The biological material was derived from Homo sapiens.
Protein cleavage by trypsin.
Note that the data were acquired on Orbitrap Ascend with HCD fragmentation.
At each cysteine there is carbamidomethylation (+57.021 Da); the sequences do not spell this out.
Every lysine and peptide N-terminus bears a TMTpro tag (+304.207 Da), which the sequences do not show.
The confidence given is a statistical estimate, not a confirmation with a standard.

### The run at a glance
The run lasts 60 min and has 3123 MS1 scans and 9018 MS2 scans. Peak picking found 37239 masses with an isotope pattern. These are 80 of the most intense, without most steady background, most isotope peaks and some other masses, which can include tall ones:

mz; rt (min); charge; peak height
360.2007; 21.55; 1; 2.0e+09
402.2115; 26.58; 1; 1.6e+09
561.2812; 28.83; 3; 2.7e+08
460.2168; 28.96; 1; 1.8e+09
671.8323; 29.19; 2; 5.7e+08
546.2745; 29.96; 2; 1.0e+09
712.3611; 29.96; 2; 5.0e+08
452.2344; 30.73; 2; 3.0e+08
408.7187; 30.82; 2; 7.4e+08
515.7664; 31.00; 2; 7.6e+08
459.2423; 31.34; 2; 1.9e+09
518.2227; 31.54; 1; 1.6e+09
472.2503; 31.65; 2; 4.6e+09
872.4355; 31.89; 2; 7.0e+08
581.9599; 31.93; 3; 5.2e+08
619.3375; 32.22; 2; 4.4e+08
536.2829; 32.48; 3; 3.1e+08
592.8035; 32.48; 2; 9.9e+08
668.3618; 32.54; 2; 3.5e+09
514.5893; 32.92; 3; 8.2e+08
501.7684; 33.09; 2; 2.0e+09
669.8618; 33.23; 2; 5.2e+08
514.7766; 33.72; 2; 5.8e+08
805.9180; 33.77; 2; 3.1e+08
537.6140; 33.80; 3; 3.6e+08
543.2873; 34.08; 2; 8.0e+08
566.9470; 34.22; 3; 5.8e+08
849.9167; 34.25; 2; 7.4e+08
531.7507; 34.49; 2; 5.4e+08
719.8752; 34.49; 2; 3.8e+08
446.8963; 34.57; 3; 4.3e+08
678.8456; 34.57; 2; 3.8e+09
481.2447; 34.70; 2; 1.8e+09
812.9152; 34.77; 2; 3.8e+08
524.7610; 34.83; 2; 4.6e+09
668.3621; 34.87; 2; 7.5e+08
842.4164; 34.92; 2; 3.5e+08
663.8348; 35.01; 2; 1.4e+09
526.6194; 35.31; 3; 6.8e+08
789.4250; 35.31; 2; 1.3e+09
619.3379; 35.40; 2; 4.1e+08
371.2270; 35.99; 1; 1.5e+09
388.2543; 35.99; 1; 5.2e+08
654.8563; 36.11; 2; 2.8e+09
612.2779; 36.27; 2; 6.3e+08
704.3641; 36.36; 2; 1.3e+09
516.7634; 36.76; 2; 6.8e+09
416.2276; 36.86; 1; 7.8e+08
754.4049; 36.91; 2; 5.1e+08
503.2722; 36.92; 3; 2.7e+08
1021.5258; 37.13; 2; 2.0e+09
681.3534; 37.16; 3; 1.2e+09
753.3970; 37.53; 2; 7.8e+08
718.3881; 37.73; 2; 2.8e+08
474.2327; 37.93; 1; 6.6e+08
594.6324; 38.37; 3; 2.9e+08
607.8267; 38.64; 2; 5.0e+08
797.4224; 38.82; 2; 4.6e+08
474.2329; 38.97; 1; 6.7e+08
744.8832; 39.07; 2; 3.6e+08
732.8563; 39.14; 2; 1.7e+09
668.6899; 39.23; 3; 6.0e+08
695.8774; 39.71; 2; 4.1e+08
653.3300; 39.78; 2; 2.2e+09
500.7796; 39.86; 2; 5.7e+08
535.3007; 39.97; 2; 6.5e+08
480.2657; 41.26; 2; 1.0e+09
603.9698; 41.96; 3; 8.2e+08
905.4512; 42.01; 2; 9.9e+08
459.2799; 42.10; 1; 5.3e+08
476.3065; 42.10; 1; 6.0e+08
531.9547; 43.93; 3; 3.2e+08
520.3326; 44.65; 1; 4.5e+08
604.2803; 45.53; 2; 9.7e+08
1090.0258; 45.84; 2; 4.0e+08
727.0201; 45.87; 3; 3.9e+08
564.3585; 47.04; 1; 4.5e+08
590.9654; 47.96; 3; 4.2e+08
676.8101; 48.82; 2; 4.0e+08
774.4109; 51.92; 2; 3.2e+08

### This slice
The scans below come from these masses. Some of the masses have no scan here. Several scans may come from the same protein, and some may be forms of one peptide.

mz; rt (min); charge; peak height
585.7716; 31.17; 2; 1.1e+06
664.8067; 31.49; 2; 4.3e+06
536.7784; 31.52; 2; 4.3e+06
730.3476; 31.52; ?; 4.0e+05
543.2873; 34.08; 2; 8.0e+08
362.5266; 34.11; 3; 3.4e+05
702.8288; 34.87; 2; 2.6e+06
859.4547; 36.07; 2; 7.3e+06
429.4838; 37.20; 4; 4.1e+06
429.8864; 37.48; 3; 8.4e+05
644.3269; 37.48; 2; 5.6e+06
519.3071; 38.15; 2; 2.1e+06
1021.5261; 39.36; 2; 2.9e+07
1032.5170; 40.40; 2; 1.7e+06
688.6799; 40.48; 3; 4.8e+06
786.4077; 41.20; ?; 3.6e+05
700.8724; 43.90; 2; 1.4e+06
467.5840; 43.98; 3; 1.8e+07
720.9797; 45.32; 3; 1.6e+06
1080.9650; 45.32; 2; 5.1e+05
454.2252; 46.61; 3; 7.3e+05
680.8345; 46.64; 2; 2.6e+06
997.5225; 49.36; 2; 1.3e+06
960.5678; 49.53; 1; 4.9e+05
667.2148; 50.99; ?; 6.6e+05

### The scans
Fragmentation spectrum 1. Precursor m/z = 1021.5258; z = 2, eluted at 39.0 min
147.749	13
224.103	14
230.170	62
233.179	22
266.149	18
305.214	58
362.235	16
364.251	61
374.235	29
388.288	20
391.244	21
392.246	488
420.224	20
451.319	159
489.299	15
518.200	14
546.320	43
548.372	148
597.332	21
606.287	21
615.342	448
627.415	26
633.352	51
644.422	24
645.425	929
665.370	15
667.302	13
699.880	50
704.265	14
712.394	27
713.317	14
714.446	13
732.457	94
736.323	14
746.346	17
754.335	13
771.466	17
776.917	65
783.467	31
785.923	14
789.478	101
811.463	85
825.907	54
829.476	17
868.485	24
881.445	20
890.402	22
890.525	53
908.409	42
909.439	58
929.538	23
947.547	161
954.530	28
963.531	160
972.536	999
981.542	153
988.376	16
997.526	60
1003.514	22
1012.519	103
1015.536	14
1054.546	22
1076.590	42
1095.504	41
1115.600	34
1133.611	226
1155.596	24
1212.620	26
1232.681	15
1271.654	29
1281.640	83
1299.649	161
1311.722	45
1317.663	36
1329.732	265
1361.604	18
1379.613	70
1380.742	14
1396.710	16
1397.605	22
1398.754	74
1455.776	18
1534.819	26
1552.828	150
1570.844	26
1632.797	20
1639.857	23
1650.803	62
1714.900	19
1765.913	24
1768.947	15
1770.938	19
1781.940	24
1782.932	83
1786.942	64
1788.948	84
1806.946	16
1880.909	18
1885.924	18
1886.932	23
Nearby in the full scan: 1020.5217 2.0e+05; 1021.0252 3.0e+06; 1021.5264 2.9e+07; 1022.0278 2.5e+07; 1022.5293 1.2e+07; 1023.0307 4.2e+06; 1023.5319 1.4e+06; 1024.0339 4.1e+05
Matched peaks:
y1: 451.319
y2: 548.372
y3: 645.425
y4: 732.457
y5: 789.478
y6: 890.525
y7: 947.547
y8: 1076.590
y9: 1133.611
y10: 1232.681
y11: 1329.732
y11++: 665.370
y14: 1650.803
y14++: 825.907
b1: 392.246
b2: 489.299
b3: 546.320
b4: 713.317
b6: 909.439
b8: 1095.504
y3-H2O: 627.415
y4-H2O: 714.446
y5-H2O: 771.466
y7-H2O: 929.538
y9-H2O: 1115.600
y11-H2O: 1311.722
y12-H3PO4: 1398.754
y12-H3PO4++: 699.880
y13-H3PO4: 1455.776
y14-H3PO4: 1552.828
y14-H2O: 1632.797
y14-H3PO4++: 776.917
b4-H3PO4: 615.342
b5-H3PO4: 712.394
b6-H3PO4: 811.463
b7-H3PO4: 868.485
b8-H3PO4: 997.526
b9-H3PO4: 1054.546
b10-H3PO4: 1155.596
b11-H3PO4: 1212.620
b12-H3PO4: 1299.649
b12-H2O: 1379.613
b13-H3PO4: 1396.710
a1: 364.251
a6: 881.445
parent-H3PO4++: 972.536
parent-H2O++: 1012.519
internal PGS(+79.97)PV: 518.200
intact tag: 305.214
Peptide call: SPGS(+79.97)PVGEGTGSPPK [0.99]

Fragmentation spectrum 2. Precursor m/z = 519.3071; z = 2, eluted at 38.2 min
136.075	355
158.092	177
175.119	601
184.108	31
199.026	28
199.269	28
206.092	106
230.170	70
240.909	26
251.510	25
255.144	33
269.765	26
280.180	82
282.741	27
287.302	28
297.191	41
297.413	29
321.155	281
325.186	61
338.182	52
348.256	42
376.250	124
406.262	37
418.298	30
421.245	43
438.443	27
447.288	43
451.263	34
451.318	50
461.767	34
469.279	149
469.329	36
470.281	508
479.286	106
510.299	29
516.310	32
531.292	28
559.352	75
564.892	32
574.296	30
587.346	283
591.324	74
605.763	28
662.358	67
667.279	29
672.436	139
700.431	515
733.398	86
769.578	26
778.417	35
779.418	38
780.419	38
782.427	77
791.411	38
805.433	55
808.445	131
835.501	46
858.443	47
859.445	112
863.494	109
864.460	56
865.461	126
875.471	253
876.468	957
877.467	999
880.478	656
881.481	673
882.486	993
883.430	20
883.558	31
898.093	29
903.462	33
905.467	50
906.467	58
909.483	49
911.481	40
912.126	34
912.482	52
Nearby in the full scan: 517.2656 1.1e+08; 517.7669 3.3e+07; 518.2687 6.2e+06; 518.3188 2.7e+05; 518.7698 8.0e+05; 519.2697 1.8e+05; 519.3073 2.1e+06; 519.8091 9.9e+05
Matched peaks:
y1: 175.119
y2: 338.182
y3: 451.263
y5: 591.324
y6: 662.358
b1: 376.250
b2: 447.288
b3: 516.310
b4: 587.346
b5: 700.431
b6: 863.494
y1-NH3: 158.092
y2-NH3: 321.155
y5-NH3: 574.296
a1: 348.256
a4: 559.352
a5: 672.436
a6: 835.501
parent-H2O++: 510.299
internal AS(-18.01)AI: 325.186
Imm-Y: 136.075
Peptide call: AAS(-18.01)AIYR [0.90]

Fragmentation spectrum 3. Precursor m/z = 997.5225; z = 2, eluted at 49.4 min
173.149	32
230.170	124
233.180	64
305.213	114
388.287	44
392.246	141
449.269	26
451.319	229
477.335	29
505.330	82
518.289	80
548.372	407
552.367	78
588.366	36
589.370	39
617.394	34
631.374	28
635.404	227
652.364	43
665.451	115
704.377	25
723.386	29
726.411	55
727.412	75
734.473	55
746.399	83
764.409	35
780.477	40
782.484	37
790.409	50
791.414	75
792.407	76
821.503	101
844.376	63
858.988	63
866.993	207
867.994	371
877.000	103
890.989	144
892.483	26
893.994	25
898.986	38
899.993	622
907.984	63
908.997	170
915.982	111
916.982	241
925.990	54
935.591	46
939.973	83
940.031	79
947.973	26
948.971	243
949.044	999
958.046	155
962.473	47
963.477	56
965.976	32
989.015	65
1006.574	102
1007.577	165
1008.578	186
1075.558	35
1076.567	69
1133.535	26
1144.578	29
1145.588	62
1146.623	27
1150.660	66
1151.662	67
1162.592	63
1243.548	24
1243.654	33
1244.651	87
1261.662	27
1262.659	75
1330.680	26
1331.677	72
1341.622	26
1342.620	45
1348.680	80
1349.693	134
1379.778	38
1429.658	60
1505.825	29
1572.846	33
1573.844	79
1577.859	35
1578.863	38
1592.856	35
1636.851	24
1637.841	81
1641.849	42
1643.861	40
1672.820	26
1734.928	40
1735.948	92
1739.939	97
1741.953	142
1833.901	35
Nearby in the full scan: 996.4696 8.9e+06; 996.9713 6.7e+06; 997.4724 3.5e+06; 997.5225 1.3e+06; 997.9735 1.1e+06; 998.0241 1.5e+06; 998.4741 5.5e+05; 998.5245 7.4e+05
Matched peaks:
y1: 451.319
y2: 548.372
y3: 635.404
y4: 734.473
y5: 821.503
y8: 1150.660
b1: 392.246
b2: 449.269
b5: 844.376
y3-H2O: 617.394
b3-H3PO4: 518.289
b4-H3PO4: 631.374
b5-H3PO4: 746.399
b7-H3PO4: 962.473
b8-H3PO4: 1075.558
b9-H3PO4: 1162.592
b10-H3PO4: 1261.662
b10-H2O: 1341.622
b11-H3PO4: 1348.680
parent-NH3++: 989.015
intact tag: 305.213
b7-H3PO4 isotope: 963.477
y8 isotope: 1151.662
Peptide call: SGS(+79.97)LDSELSVSPK [0.99]

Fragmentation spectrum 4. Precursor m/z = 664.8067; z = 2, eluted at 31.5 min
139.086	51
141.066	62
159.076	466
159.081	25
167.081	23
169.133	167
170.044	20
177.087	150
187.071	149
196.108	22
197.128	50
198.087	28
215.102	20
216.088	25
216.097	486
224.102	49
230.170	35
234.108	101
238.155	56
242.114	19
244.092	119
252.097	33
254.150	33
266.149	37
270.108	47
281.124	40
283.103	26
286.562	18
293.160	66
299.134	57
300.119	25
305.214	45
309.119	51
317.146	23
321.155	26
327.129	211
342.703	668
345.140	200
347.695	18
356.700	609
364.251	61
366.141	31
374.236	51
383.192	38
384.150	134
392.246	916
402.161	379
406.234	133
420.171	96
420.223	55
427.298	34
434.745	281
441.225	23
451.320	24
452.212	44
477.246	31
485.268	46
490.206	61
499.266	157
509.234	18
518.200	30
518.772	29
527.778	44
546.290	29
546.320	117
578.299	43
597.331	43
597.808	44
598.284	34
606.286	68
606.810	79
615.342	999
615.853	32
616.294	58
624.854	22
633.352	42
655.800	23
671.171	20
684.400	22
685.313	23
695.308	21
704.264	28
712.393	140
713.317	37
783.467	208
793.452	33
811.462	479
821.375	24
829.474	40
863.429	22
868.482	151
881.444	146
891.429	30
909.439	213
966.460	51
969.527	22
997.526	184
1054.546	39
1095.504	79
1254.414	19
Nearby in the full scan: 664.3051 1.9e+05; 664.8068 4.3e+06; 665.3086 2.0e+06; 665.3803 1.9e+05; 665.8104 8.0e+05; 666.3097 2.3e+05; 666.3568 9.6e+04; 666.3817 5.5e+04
Compared with scan 1, this peptide measures about 713.44 Da lighter. The peaks in common include scan 1's b1, b3, b4, b6 and b8. Moved by the same mass: scan 1's y6 to 177.087 (y2 here), y7 to 234.108 (y3 here), y9 to 420.171 (y5 here), y11 to 616.294 (y7 here).
Matched peaks:
y2: 177.087
y3: 234.108
y5: 420.171
y7: 616.294
b1: 392.246
b3: 546.320
b4: 713.317
b6: 909.439
b7: 966.460
b8: 1095.504
y2-H2O: 159.076
y3-H2O: 216.097
y4-H2O: 345.140
y5-H2O: 402.161
y7-H2O: 598.284
y8-H3PO4: 685.313
b4-H3PO4: 615.342
b4-H2O: 695.308
b5-H3PO4: 712.393
b6-H3PO4: 811.462
b6-H2O: 891.429
b7-H3PO4: 868.482
b8-H3PO4: 997.526
b9-H3PO4: 1054.546
a1: 364.251
a6: 881.444
parent-H2O++: 655.800
internal PV-CO: 169.133
internal GE: 187.071
internal PV: 197.128
internal GEG: 244.092
internal PVG: 254.150
internal PVGE: 383.192
internal PGS(+79.97)PV: 518.200
intact tag: 305.214
Peptide call: SPGS(+79.97)PVGEGTG [0.99]

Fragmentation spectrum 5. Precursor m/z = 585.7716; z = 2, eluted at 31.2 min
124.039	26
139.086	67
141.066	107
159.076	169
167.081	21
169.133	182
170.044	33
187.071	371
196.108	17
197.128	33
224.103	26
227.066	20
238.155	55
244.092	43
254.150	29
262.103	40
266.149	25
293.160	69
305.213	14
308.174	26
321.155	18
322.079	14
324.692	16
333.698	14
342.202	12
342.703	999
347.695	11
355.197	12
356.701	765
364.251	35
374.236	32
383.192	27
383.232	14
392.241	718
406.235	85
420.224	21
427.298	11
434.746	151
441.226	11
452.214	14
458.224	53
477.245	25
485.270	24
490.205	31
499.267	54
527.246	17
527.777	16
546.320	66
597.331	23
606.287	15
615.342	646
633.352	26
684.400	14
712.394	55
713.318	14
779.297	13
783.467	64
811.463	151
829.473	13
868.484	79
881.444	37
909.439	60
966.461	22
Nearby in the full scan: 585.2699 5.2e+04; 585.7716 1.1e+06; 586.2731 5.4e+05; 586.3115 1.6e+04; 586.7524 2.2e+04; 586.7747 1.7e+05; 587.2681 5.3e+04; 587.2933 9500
Relative to scan 4, the neutral mass is about 158.07 Da lighter. The peaks in common include that scan's b3, b4, b6 and b7. Moved by the same mass: that scan's y5 to 262.103 (y3 here), y7 to 458.224 (y5 here).
Matched peaks:
y3: 262.103
y5: 458.224
y8: 779.297
b3: 546.320
b4: 713.318
b6: 909.439
b7: 966.461
y2-H2O: 187.071
y3-H2O: 244.092
y6-H3PO4: 527.246
b4-H3PO4: 615.342
b5-H3PO4: 712.394
b6-H3PO4: 811.463
b7-H3PO4: 868.484
a1: 364.251
a6: 881.444
internal PV-CO: 169.133
internal PV: 197.128
internal PVG: 254.150
internal PGS(+79.97): 322.079
internal PVGE: 383.192
intact tag: 305.213
Peptide call: SPGS(+79.97)PVGEG [0.99]

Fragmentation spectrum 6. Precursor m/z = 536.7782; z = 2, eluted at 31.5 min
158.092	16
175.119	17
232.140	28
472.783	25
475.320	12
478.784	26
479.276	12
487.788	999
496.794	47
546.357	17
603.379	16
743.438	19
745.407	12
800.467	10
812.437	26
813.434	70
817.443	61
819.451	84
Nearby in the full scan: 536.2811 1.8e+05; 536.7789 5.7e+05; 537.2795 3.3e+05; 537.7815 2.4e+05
Matched peaks:
y1: 175.119
y2: 232.140
b2: 475.320
b3: 546.357
b4: 603.379
y1-NH3: 158.092
b6-H3PO4: 743.438
parent-H3PO4++: 487.788
Peptide call: GLAGAS(+79.97)GR [0.99]

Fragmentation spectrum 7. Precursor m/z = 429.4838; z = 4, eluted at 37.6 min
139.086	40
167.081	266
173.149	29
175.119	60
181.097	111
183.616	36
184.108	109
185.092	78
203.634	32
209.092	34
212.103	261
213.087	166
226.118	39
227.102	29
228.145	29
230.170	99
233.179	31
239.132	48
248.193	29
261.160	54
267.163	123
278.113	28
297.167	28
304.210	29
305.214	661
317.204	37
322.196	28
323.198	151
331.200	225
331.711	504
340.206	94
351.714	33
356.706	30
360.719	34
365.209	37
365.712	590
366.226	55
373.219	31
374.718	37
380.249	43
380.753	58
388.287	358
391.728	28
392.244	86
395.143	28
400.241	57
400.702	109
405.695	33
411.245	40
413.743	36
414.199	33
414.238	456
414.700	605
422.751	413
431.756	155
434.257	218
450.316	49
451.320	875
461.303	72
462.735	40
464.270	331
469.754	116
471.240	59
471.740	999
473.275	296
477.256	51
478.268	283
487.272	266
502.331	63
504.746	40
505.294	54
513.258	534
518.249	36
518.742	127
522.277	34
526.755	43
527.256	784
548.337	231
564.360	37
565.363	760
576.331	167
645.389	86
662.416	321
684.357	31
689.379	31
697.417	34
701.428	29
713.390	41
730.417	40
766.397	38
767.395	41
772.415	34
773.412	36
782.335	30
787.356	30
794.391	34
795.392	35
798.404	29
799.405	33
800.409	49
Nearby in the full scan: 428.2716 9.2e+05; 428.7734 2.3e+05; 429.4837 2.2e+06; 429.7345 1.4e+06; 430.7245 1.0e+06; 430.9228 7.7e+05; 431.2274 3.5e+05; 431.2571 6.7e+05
Matched peaks:
y1: 451.320
y2: 565.363
y3: 662.416
y3++: 331.711
b1: 434.257
b2: 505.294
b3++: 331.200
b4++: 414.700
b6++: 527.256
y2-NH3: 548.337
y3-NH3: 645.389
y3-NH3++: 323.198
b3-H2O++: 322.196
b4-H3PO4: 730.417
b4-H3PO4++: 365.712
b4-H2O++: 405.695
b5-H3PO4++: 414.238
b6-H3PO4++: 478.268
b6-H2O++: 518.249
b6-NH3++: 518.742
internal PN-CO: 184.108
internal PN: 212.103
internal PQ: 226.118
internal AR: 228.145
internal ARS(+79.97): 395.143
intact tag: 305.214
Peptide call: EARS(+79.97)PQPNK [0.99]

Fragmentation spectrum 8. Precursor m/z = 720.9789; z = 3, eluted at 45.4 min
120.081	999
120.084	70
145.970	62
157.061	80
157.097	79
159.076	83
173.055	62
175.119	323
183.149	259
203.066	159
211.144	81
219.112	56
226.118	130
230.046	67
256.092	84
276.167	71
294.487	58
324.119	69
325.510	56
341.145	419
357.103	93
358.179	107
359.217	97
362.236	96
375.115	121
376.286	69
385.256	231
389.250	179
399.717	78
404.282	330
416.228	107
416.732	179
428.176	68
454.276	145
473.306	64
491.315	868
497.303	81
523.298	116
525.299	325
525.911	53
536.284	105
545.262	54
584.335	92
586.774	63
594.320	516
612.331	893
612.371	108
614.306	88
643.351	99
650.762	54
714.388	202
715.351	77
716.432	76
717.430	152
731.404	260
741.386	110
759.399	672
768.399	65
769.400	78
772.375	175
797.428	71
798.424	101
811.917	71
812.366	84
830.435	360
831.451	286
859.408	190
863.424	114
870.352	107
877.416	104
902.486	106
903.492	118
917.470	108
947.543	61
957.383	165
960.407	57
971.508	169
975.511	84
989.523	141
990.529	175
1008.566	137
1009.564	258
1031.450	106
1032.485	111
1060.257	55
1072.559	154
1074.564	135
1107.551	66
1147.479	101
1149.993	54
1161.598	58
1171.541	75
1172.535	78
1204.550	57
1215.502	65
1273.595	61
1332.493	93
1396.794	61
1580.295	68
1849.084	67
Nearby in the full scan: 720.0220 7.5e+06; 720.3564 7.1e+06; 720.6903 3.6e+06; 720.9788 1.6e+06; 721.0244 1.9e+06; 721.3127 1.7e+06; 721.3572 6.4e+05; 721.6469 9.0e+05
Matched peaks:
y1: 175.119
y3: 385.256
y7: 870.352
y8: 957.383
b1: 362.236
b2: 525.299
b3: 612.331
b4: 759.399
b5: 830.435
b6: 917.470
b9: 1204.550
y4-H3PO4: 454.276
y5-H3PO4: 614.306
y6-H3PO4: 715.351
y6-H3PO4++: 358.179
y7-H3PO4: 772.375
y8-H3PO4: 859.408
y10-H3PO4: 1031.450
b3-H2O: 594.320
b4-H2O: 741.386
a2: 497.303
a3: 584.335
a4: 731.404
internal AS: 159.076
internal DG: 173.055
internal PL-CO: 183.149
internal SD: 203.066
internal PL: 211.144
internal FA: 219.112
internal SDGD: 375.115
Imm-F: 120.081
Peptide call: GYSFASDGDSGTCS(+79.97)PLR [0.99]

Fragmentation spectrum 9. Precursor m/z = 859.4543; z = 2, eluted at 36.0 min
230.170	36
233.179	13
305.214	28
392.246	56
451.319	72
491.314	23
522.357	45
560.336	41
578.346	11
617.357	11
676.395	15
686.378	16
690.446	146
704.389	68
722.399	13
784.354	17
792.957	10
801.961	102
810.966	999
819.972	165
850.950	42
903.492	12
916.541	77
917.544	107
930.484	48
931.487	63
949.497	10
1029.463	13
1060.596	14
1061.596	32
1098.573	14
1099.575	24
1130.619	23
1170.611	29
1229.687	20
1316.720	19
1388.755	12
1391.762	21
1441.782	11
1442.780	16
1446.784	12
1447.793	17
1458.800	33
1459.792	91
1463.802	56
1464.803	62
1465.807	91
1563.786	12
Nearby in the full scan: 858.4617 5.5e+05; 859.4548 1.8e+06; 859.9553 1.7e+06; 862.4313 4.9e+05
Matched peaks:
y1: 451.319
y2: 522.357
y4: 690.446
y6: 916.541
y8: 1060.596
b1: 392.246
b2: 491.314
b3-H3PO4: 560.336
b4-H3PO4: 617.357
b5-H3PO4: 704.389
b5-H2O: 784.354
b7-H3PO4: 930.484
b9-H3PO4: 1098.573
intact tag: 305.214
Peptide call: SVS(+79.97)GSPEPAAK [0.75]; or SVSGS(+79.97)PEPAAK [0.25]
The doubt is over which residue is modified.

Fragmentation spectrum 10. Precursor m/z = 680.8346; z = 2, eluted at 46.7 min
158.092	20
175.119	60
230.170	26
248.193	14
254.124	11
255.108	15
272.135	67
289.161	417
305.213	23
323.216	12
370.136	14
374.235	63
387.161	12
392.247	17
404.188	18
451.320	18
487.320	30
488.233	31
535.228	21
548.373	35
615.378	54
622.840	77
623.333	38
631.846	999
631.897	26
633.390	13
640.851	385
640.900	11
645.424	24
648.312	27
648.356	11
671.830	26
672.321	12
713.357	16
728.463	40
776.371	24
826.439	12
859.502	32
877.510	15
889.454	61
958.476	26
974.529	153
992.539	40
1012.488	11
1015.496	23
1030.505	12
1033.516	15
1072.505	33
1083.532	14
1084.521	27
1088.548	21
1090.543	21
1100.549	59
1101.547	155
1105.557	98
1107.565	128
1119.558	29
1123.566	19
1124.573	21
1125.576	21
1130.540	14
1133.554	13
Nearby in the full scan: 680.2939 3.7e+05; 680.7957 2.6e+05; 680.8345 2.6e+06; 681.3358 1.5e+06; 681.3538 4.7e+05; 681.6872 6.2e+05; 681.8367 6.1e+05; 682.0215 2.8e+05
Matched peaks:
y1: 175.119
y2: 289.161
y3: 404.188
y4: 535.228
y5: 648.312
y6: 776.371
y7: 889.454
b3: 713.357
b4: 826.439
b6: 1072.505
y1-NH3: 158.092
y2-NH3: 272.135
y3-NH3: 387.161
b2-H3PO4: 487.320
b3-H3PO4: 615.378
b4-H3PO4: 728.463
b5-H3PO4: 859.502
b6-H3PO4: 974.529
parent-H3PO4++: 631.846
parent-H2O++: 671.830
parent-NH3++: 672.321
intact tag: 305.213
Peptide call: S(+79.97)LQLMDNR [0.99]

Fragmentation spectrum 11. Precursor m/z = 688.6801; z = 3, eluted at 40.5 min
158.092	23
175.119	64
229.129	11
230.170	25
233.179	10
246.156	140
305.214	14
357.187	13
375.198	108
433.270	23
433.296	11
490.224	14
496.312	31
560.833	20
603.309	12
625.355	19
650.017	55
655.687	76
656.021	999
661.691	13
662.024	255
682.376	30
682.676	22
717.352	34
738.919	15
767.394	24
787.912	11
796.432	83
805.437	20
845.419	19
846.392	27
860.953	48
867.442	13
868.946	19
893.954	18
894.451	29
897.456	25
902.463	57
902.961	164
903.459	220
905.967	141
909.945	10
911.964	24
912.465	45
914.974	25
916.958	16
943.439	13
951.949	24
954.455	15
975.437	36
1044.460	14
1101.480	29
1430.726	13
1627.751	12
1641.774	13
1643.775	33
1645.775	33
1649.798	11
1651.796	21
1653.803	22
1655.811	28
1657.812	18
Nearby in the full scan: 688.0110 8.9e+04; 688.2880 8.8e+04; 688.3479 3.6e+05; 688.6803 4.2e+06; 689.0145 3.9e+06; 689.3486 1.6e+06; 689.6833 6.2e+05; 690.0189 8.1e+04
Matched peaks:
y1: 175.119
y2: 246.156
y3: 375.198
y4: 490.224
y5: 603.309
y6: 717.352
y7: 846.392
y8: 975.437
b1: 433.270
b8++: 787.912
b9++: 845.419
b10++: 909.945
y1-NH3: 158.092
y2-NH3: 229.129
y3-H2O: 357.187
y9-H3PO4: 1044.460
y10-H3PO4: 1101.480
y11-H3PO4++: 767.394
b4-H3PO4++: 496.312
b5-H3PO4++: 560.833
b6-H3PO4++: 625.355
b7-H3PO4++: 682.376
b8-H3PO4++: 738.919
b9-H3PO4++: 796.432
b10-H3PO4++: 860.953
parent-H3PO4+++: 656.021
parent-H2O+++: 682.676
intact tag: 305.214
Peptide call: QKGS(+79.97)EENLDEAR [0.99]

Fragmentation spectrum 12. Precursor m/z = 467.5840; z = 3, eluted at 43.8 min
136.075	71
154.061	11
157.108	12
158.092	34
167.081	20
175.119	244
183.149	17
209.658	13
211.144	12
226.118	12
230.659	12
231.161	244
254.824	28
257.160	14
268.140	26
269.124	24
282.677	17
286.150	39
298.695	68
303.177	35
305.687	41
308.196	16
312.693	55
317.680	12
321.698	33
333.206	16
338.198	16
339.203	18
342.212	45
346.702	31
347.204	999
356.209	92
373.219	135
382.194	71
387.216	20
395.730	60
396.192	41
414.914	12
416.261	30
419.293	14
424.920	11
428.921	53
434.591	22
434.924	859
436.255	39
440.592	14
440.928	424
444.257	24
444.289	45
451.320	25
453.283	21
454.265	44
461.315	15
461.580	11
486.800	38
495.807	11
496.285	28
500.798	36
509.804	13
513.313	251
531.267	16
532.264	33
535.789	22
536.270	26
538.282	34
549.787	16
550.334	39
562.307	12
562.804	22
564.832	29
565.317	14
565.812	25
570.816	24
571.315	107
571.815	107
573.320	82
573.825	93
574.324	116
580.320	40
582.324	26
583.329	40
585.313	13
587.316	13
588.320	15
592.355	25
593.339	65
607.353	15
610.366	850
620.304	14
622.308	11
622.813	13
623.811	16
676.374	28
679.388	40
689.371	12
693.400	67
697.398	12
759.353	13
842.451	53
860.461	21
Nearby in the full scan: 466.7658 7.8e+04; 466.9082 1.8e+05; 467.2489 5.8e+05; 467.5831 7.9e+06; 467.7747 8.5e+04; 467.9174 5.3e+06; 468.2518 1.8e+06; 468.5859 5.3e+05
Matched peaks:
y1: 175.119
y2: 303.177
y3: 416.261
y4: 513.313
y4++: 257.160
y5: 610.366
y5++: 305.687
b1: 461.315
b1++: 231.161
b2++: 312.693
b3++: 396.192
b6++: 549.787
y1-H2O: 157.108
y1-NH3: 158.092
y2-NH3: 286.150
y4-NH3: 496.285
y5-NH3: 593.339
y6-H3PO4: 679.388
y6-H2O: 759.353
y7-H3PO4: 842.451
b2-NH3: 607.353
b3-H3PO4: 693.400
b3-H3PO4++: 347.204
b4-H3PO4++: 395.730
b5-H3PO4++: 444.257
b6-H3PO4++: 500.798
b7-H3PO4++: 564.832
parent-H3PO4+++: 434.924
parent-H2O+++: 461.580
internal PI-CO: 183.149
internal PI: 211.144
internal PPI: 308.196
internal PIQ: 339.203
internal PPIQ: 436.255
Imm-Y: 136.075
Peptide call: RYS(+79.97)PPIQR [0.99]

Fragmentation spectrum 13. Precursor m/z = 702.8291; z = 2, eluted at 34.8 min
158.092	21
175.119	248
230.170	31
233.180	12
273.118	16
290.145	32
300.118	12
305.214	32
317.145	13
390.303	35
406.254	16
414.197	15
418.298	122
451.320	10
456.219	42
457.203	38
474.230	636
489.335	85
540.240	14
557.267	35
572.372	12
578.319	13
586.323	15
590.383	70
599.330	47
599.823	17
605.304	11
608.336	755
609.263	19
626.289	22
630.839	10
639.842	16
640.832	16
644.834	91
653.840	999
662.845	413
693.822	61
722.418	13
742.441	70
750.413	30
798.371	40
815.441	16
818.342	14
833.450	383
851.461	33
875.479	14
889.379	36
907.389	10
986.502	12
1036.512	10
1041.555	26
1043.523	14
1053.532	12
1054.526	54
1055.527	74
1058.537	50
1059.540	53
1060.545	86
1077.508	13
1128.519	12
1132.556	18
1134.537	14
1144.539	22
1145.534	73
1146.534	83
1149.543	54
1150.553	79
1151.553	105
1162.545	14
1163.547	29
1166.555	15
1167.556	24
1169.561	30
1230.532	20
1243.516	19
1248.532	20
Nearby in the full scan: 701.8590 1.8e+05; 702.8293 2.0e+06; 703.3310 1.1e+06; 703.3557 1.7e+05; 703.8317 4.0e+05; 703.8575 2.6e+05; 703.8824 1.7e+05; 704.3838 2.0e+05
Matched peaks:
y1: 175.119
y2: 290.145
y4: 474.230
b1: 418.298
b2: 489.335
b3: 590.383
b4: 750.413
b8: 1230.532
y1-NH3: 158.092
y2-NH3: 273.118
y4-H2O: 456.219
y4-NH3: 457.203
y5-H3PO4: 557.267
y7-H3PO4: 818.342
y8-H3PO4: 889.379
b3-H2O: 572.372
b5-H3PO4: 833.450
b8-H3PO4: 1132.556
a1: 390.303
a4: 722.418
parent-H3PO4++: 653.840
parent-H2O++: 693.822
internal PSD: 300.118
intact tag: 305.214
Peptide call: LATCT(+79.97)PSDR [0.99]

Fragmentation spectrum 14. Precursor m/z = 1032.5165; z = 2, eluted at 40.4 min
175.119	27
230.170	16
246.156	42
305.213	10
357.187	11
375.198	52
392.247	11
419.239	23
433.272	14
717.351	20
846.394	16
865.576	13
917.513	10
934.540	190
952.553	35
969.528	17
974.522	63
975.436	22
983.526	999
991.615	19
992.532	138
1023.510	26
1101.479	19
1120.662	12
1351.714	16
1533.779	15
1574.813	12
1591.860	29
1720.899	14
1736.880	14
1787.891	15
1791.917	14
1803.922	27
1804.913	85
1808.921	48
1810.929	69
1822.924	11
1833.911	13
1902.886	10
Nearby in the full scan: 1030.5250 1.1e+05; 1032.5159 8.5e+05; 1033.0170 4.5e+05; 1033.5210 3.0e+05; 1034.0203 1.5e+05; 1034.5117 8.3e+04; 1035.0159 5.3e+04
Same neutral mass as scan 11, in a different charge state and at about the same time. Recurring here: that scan's b1, y1, y2, y3, y6, y7 and y8.
Matched peaks:
y1: 175.119
y2: 246.156
y3: 375.198
y6: 717.351
y7: 846.394
y8: 975.436
b1: 433.272
b2: 865.576
b8: 1574.813
y3-H2O: 357.187
y10-H3PO4: 1101.479
y11-H3PO4: 1533.779
b4-H3PO4: 991.615
b5-H3PO4: 1120.662
b9-H3PO4: 1591.860
b10-H3PO4: 1720.899
parent-H3PO4++: 983.526
parent-H2O++: 1023.510
intact tag: 305.213
Peptide call: QKGS(+79.97)EENLDEAR [0.99]

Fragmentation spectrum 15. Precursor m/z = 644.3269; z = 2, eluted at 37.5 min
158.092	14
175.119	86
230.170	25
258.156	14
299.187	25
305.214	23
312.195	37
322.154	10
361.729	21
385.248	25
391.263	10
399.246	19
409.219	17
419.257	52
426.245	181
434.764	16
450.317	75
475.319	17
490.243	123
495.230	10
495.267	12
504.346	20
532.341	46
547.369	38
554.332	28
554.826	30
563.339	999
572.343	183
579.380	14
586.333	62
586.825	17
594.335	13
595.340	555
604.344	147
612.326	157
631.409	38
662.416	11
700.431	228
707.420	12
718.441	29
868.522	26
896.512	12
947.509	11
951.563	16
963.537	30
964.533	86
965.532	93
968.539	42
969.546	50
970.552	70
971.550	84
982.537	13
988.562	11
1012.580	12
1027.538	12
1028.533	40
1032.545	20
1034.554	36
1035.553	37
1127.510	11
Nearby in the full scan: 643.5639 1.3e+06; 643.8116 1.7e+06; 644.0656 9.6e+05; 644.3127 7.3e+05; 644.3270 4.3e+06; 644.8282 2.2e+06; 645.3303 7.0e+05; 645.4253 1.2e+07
Matched peaks:
y1: 175.119
y2: 322.154
y4: 490.243
b1: 419.257
b2: 532.341
b3: 631.409
y1-NH3: 158.092
y2-CH4SO: 258.156
y4-CH4SO: 426.245
b4-H3PO4: 700.431
b6-H3PO4: 868.522
a1: 391.263
a2: 504.346
parent-H3PO4++: 595.340
parent-CH4SO++: 612.326
intact tag: 305.214
Peptide call: NLVS(+79.97)PAM(+15.99)R [0.99]

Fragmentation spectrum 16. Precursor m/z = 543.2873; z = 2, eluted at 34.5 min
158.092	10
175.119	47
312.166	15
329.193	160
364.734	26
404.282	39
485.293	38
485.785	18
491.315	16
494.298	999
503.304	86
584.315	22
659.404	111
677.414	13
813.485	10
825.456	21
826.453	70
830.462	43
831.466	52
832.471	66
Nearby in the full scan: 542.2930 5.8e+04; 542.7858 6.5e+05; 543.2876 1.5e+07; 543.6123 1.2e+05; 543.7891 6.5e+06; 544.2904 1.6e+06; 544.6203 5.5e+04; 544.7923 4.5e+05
Matched peaks:
y1: 175.119
y3: 329.193
b1: 404.282
b2: 491.315
y1-NH3: 158.092
y3-NH3: 312.166
y6-H3PO4: 584.315
b4-H3PO4: 659.404
b6-H3PO4: 813.485
parent-H3PO4++: 494.298
Peptide call: VSVS(+79.97)PGR [0.98]

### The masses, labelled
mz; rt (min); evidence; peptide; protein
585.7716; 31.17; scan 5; SPGS(+79.97)PVGEG; ADD1
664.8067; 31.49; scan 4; SPGS(+79.97)PVGEGTG; ADD1
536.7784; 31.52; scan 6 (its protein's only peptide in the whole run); GLAGAS(+79.97)GR; PHLDB1 (rests on one peptide)
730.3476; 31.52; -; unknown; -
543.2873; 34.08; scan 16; VSVS(+79.97)PGR; SRRM1
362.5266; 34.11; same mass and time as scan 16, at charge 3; VSVS(+79.97)PGR; SRRM1
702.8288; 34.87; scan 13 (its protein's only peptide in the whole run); LATCT(+79.97)PSDR; ATG13 (rests on one peptide)
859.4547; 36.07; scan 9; SVS(+79.97)GSPEPAAK (site uncertain); SRRM1
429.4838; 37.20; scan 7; EARS(+79.97)PQPNK; SRRM1
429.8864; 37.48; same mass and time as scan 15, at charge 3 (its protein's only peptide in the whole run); NLVS(+79.97)PAM(+15.99)R; NCOA6 (rests on one peptide)
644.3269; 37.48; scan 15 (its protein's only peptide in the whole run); NLVS(+79.97)PAM(+15.99)R; NCOA6 (rests on one peptide)
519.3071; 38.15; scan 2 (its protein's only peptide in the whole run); AAS(-18.01)AIYR; RALY (rests on one peptide)
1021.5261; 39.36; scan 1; SPGS(+79.97)PVGEGTGSPPK; ADD1
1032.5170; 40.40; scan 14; QKGS(+79.97)EENLDEAR; ADD1
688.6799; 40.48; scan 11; QKGS(+79.97)EENLDEAR; ADD1
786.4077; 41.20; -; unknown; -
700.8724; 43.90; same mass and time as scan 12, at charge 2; RYS(+79.97)PPIQR; SRRM1
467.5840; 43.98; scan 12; RYS(+79.97)PPIQR; SRRM1
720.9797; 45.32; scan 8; GYSFASDGDSGTCS(+79.97)PLR; ADD1
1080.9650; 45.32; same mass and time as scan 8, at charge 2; GYSFASDGDSGTCS(+79.97)PLR; ADD1
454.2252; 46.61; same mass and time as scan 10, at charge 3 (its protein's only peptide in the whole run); S(+79.97)LQLMDNR; DOCK5 (rests on one peptide)
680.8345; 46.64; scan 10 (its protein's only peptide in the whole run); S(+79.97)LQLMDNR; DOCK5 (rests on one peptide)
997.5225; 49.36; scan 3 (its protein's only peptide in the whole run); SGS(+79.97)LDSELSVSPK; AKAP13 (rests on one peptide)
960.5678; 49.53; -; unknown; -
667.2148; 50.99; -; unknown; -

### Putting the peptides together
- Scans 1, 4, 5, 8, 11 and 14: 5 peptides of Alpha-adducin (ADD1, P35611). These scans cover residues 355-369, 418-434 and 583-594 of its 737 residues.
- Scans 7, 9, 12 and 16: 4 peptides of Serine/arginine repetitive matrix protein 1 (SRRM1, Q8IYB3). These scans cover residues 428-434, 595-602, 672-680 and 752-762 of its 904 residues.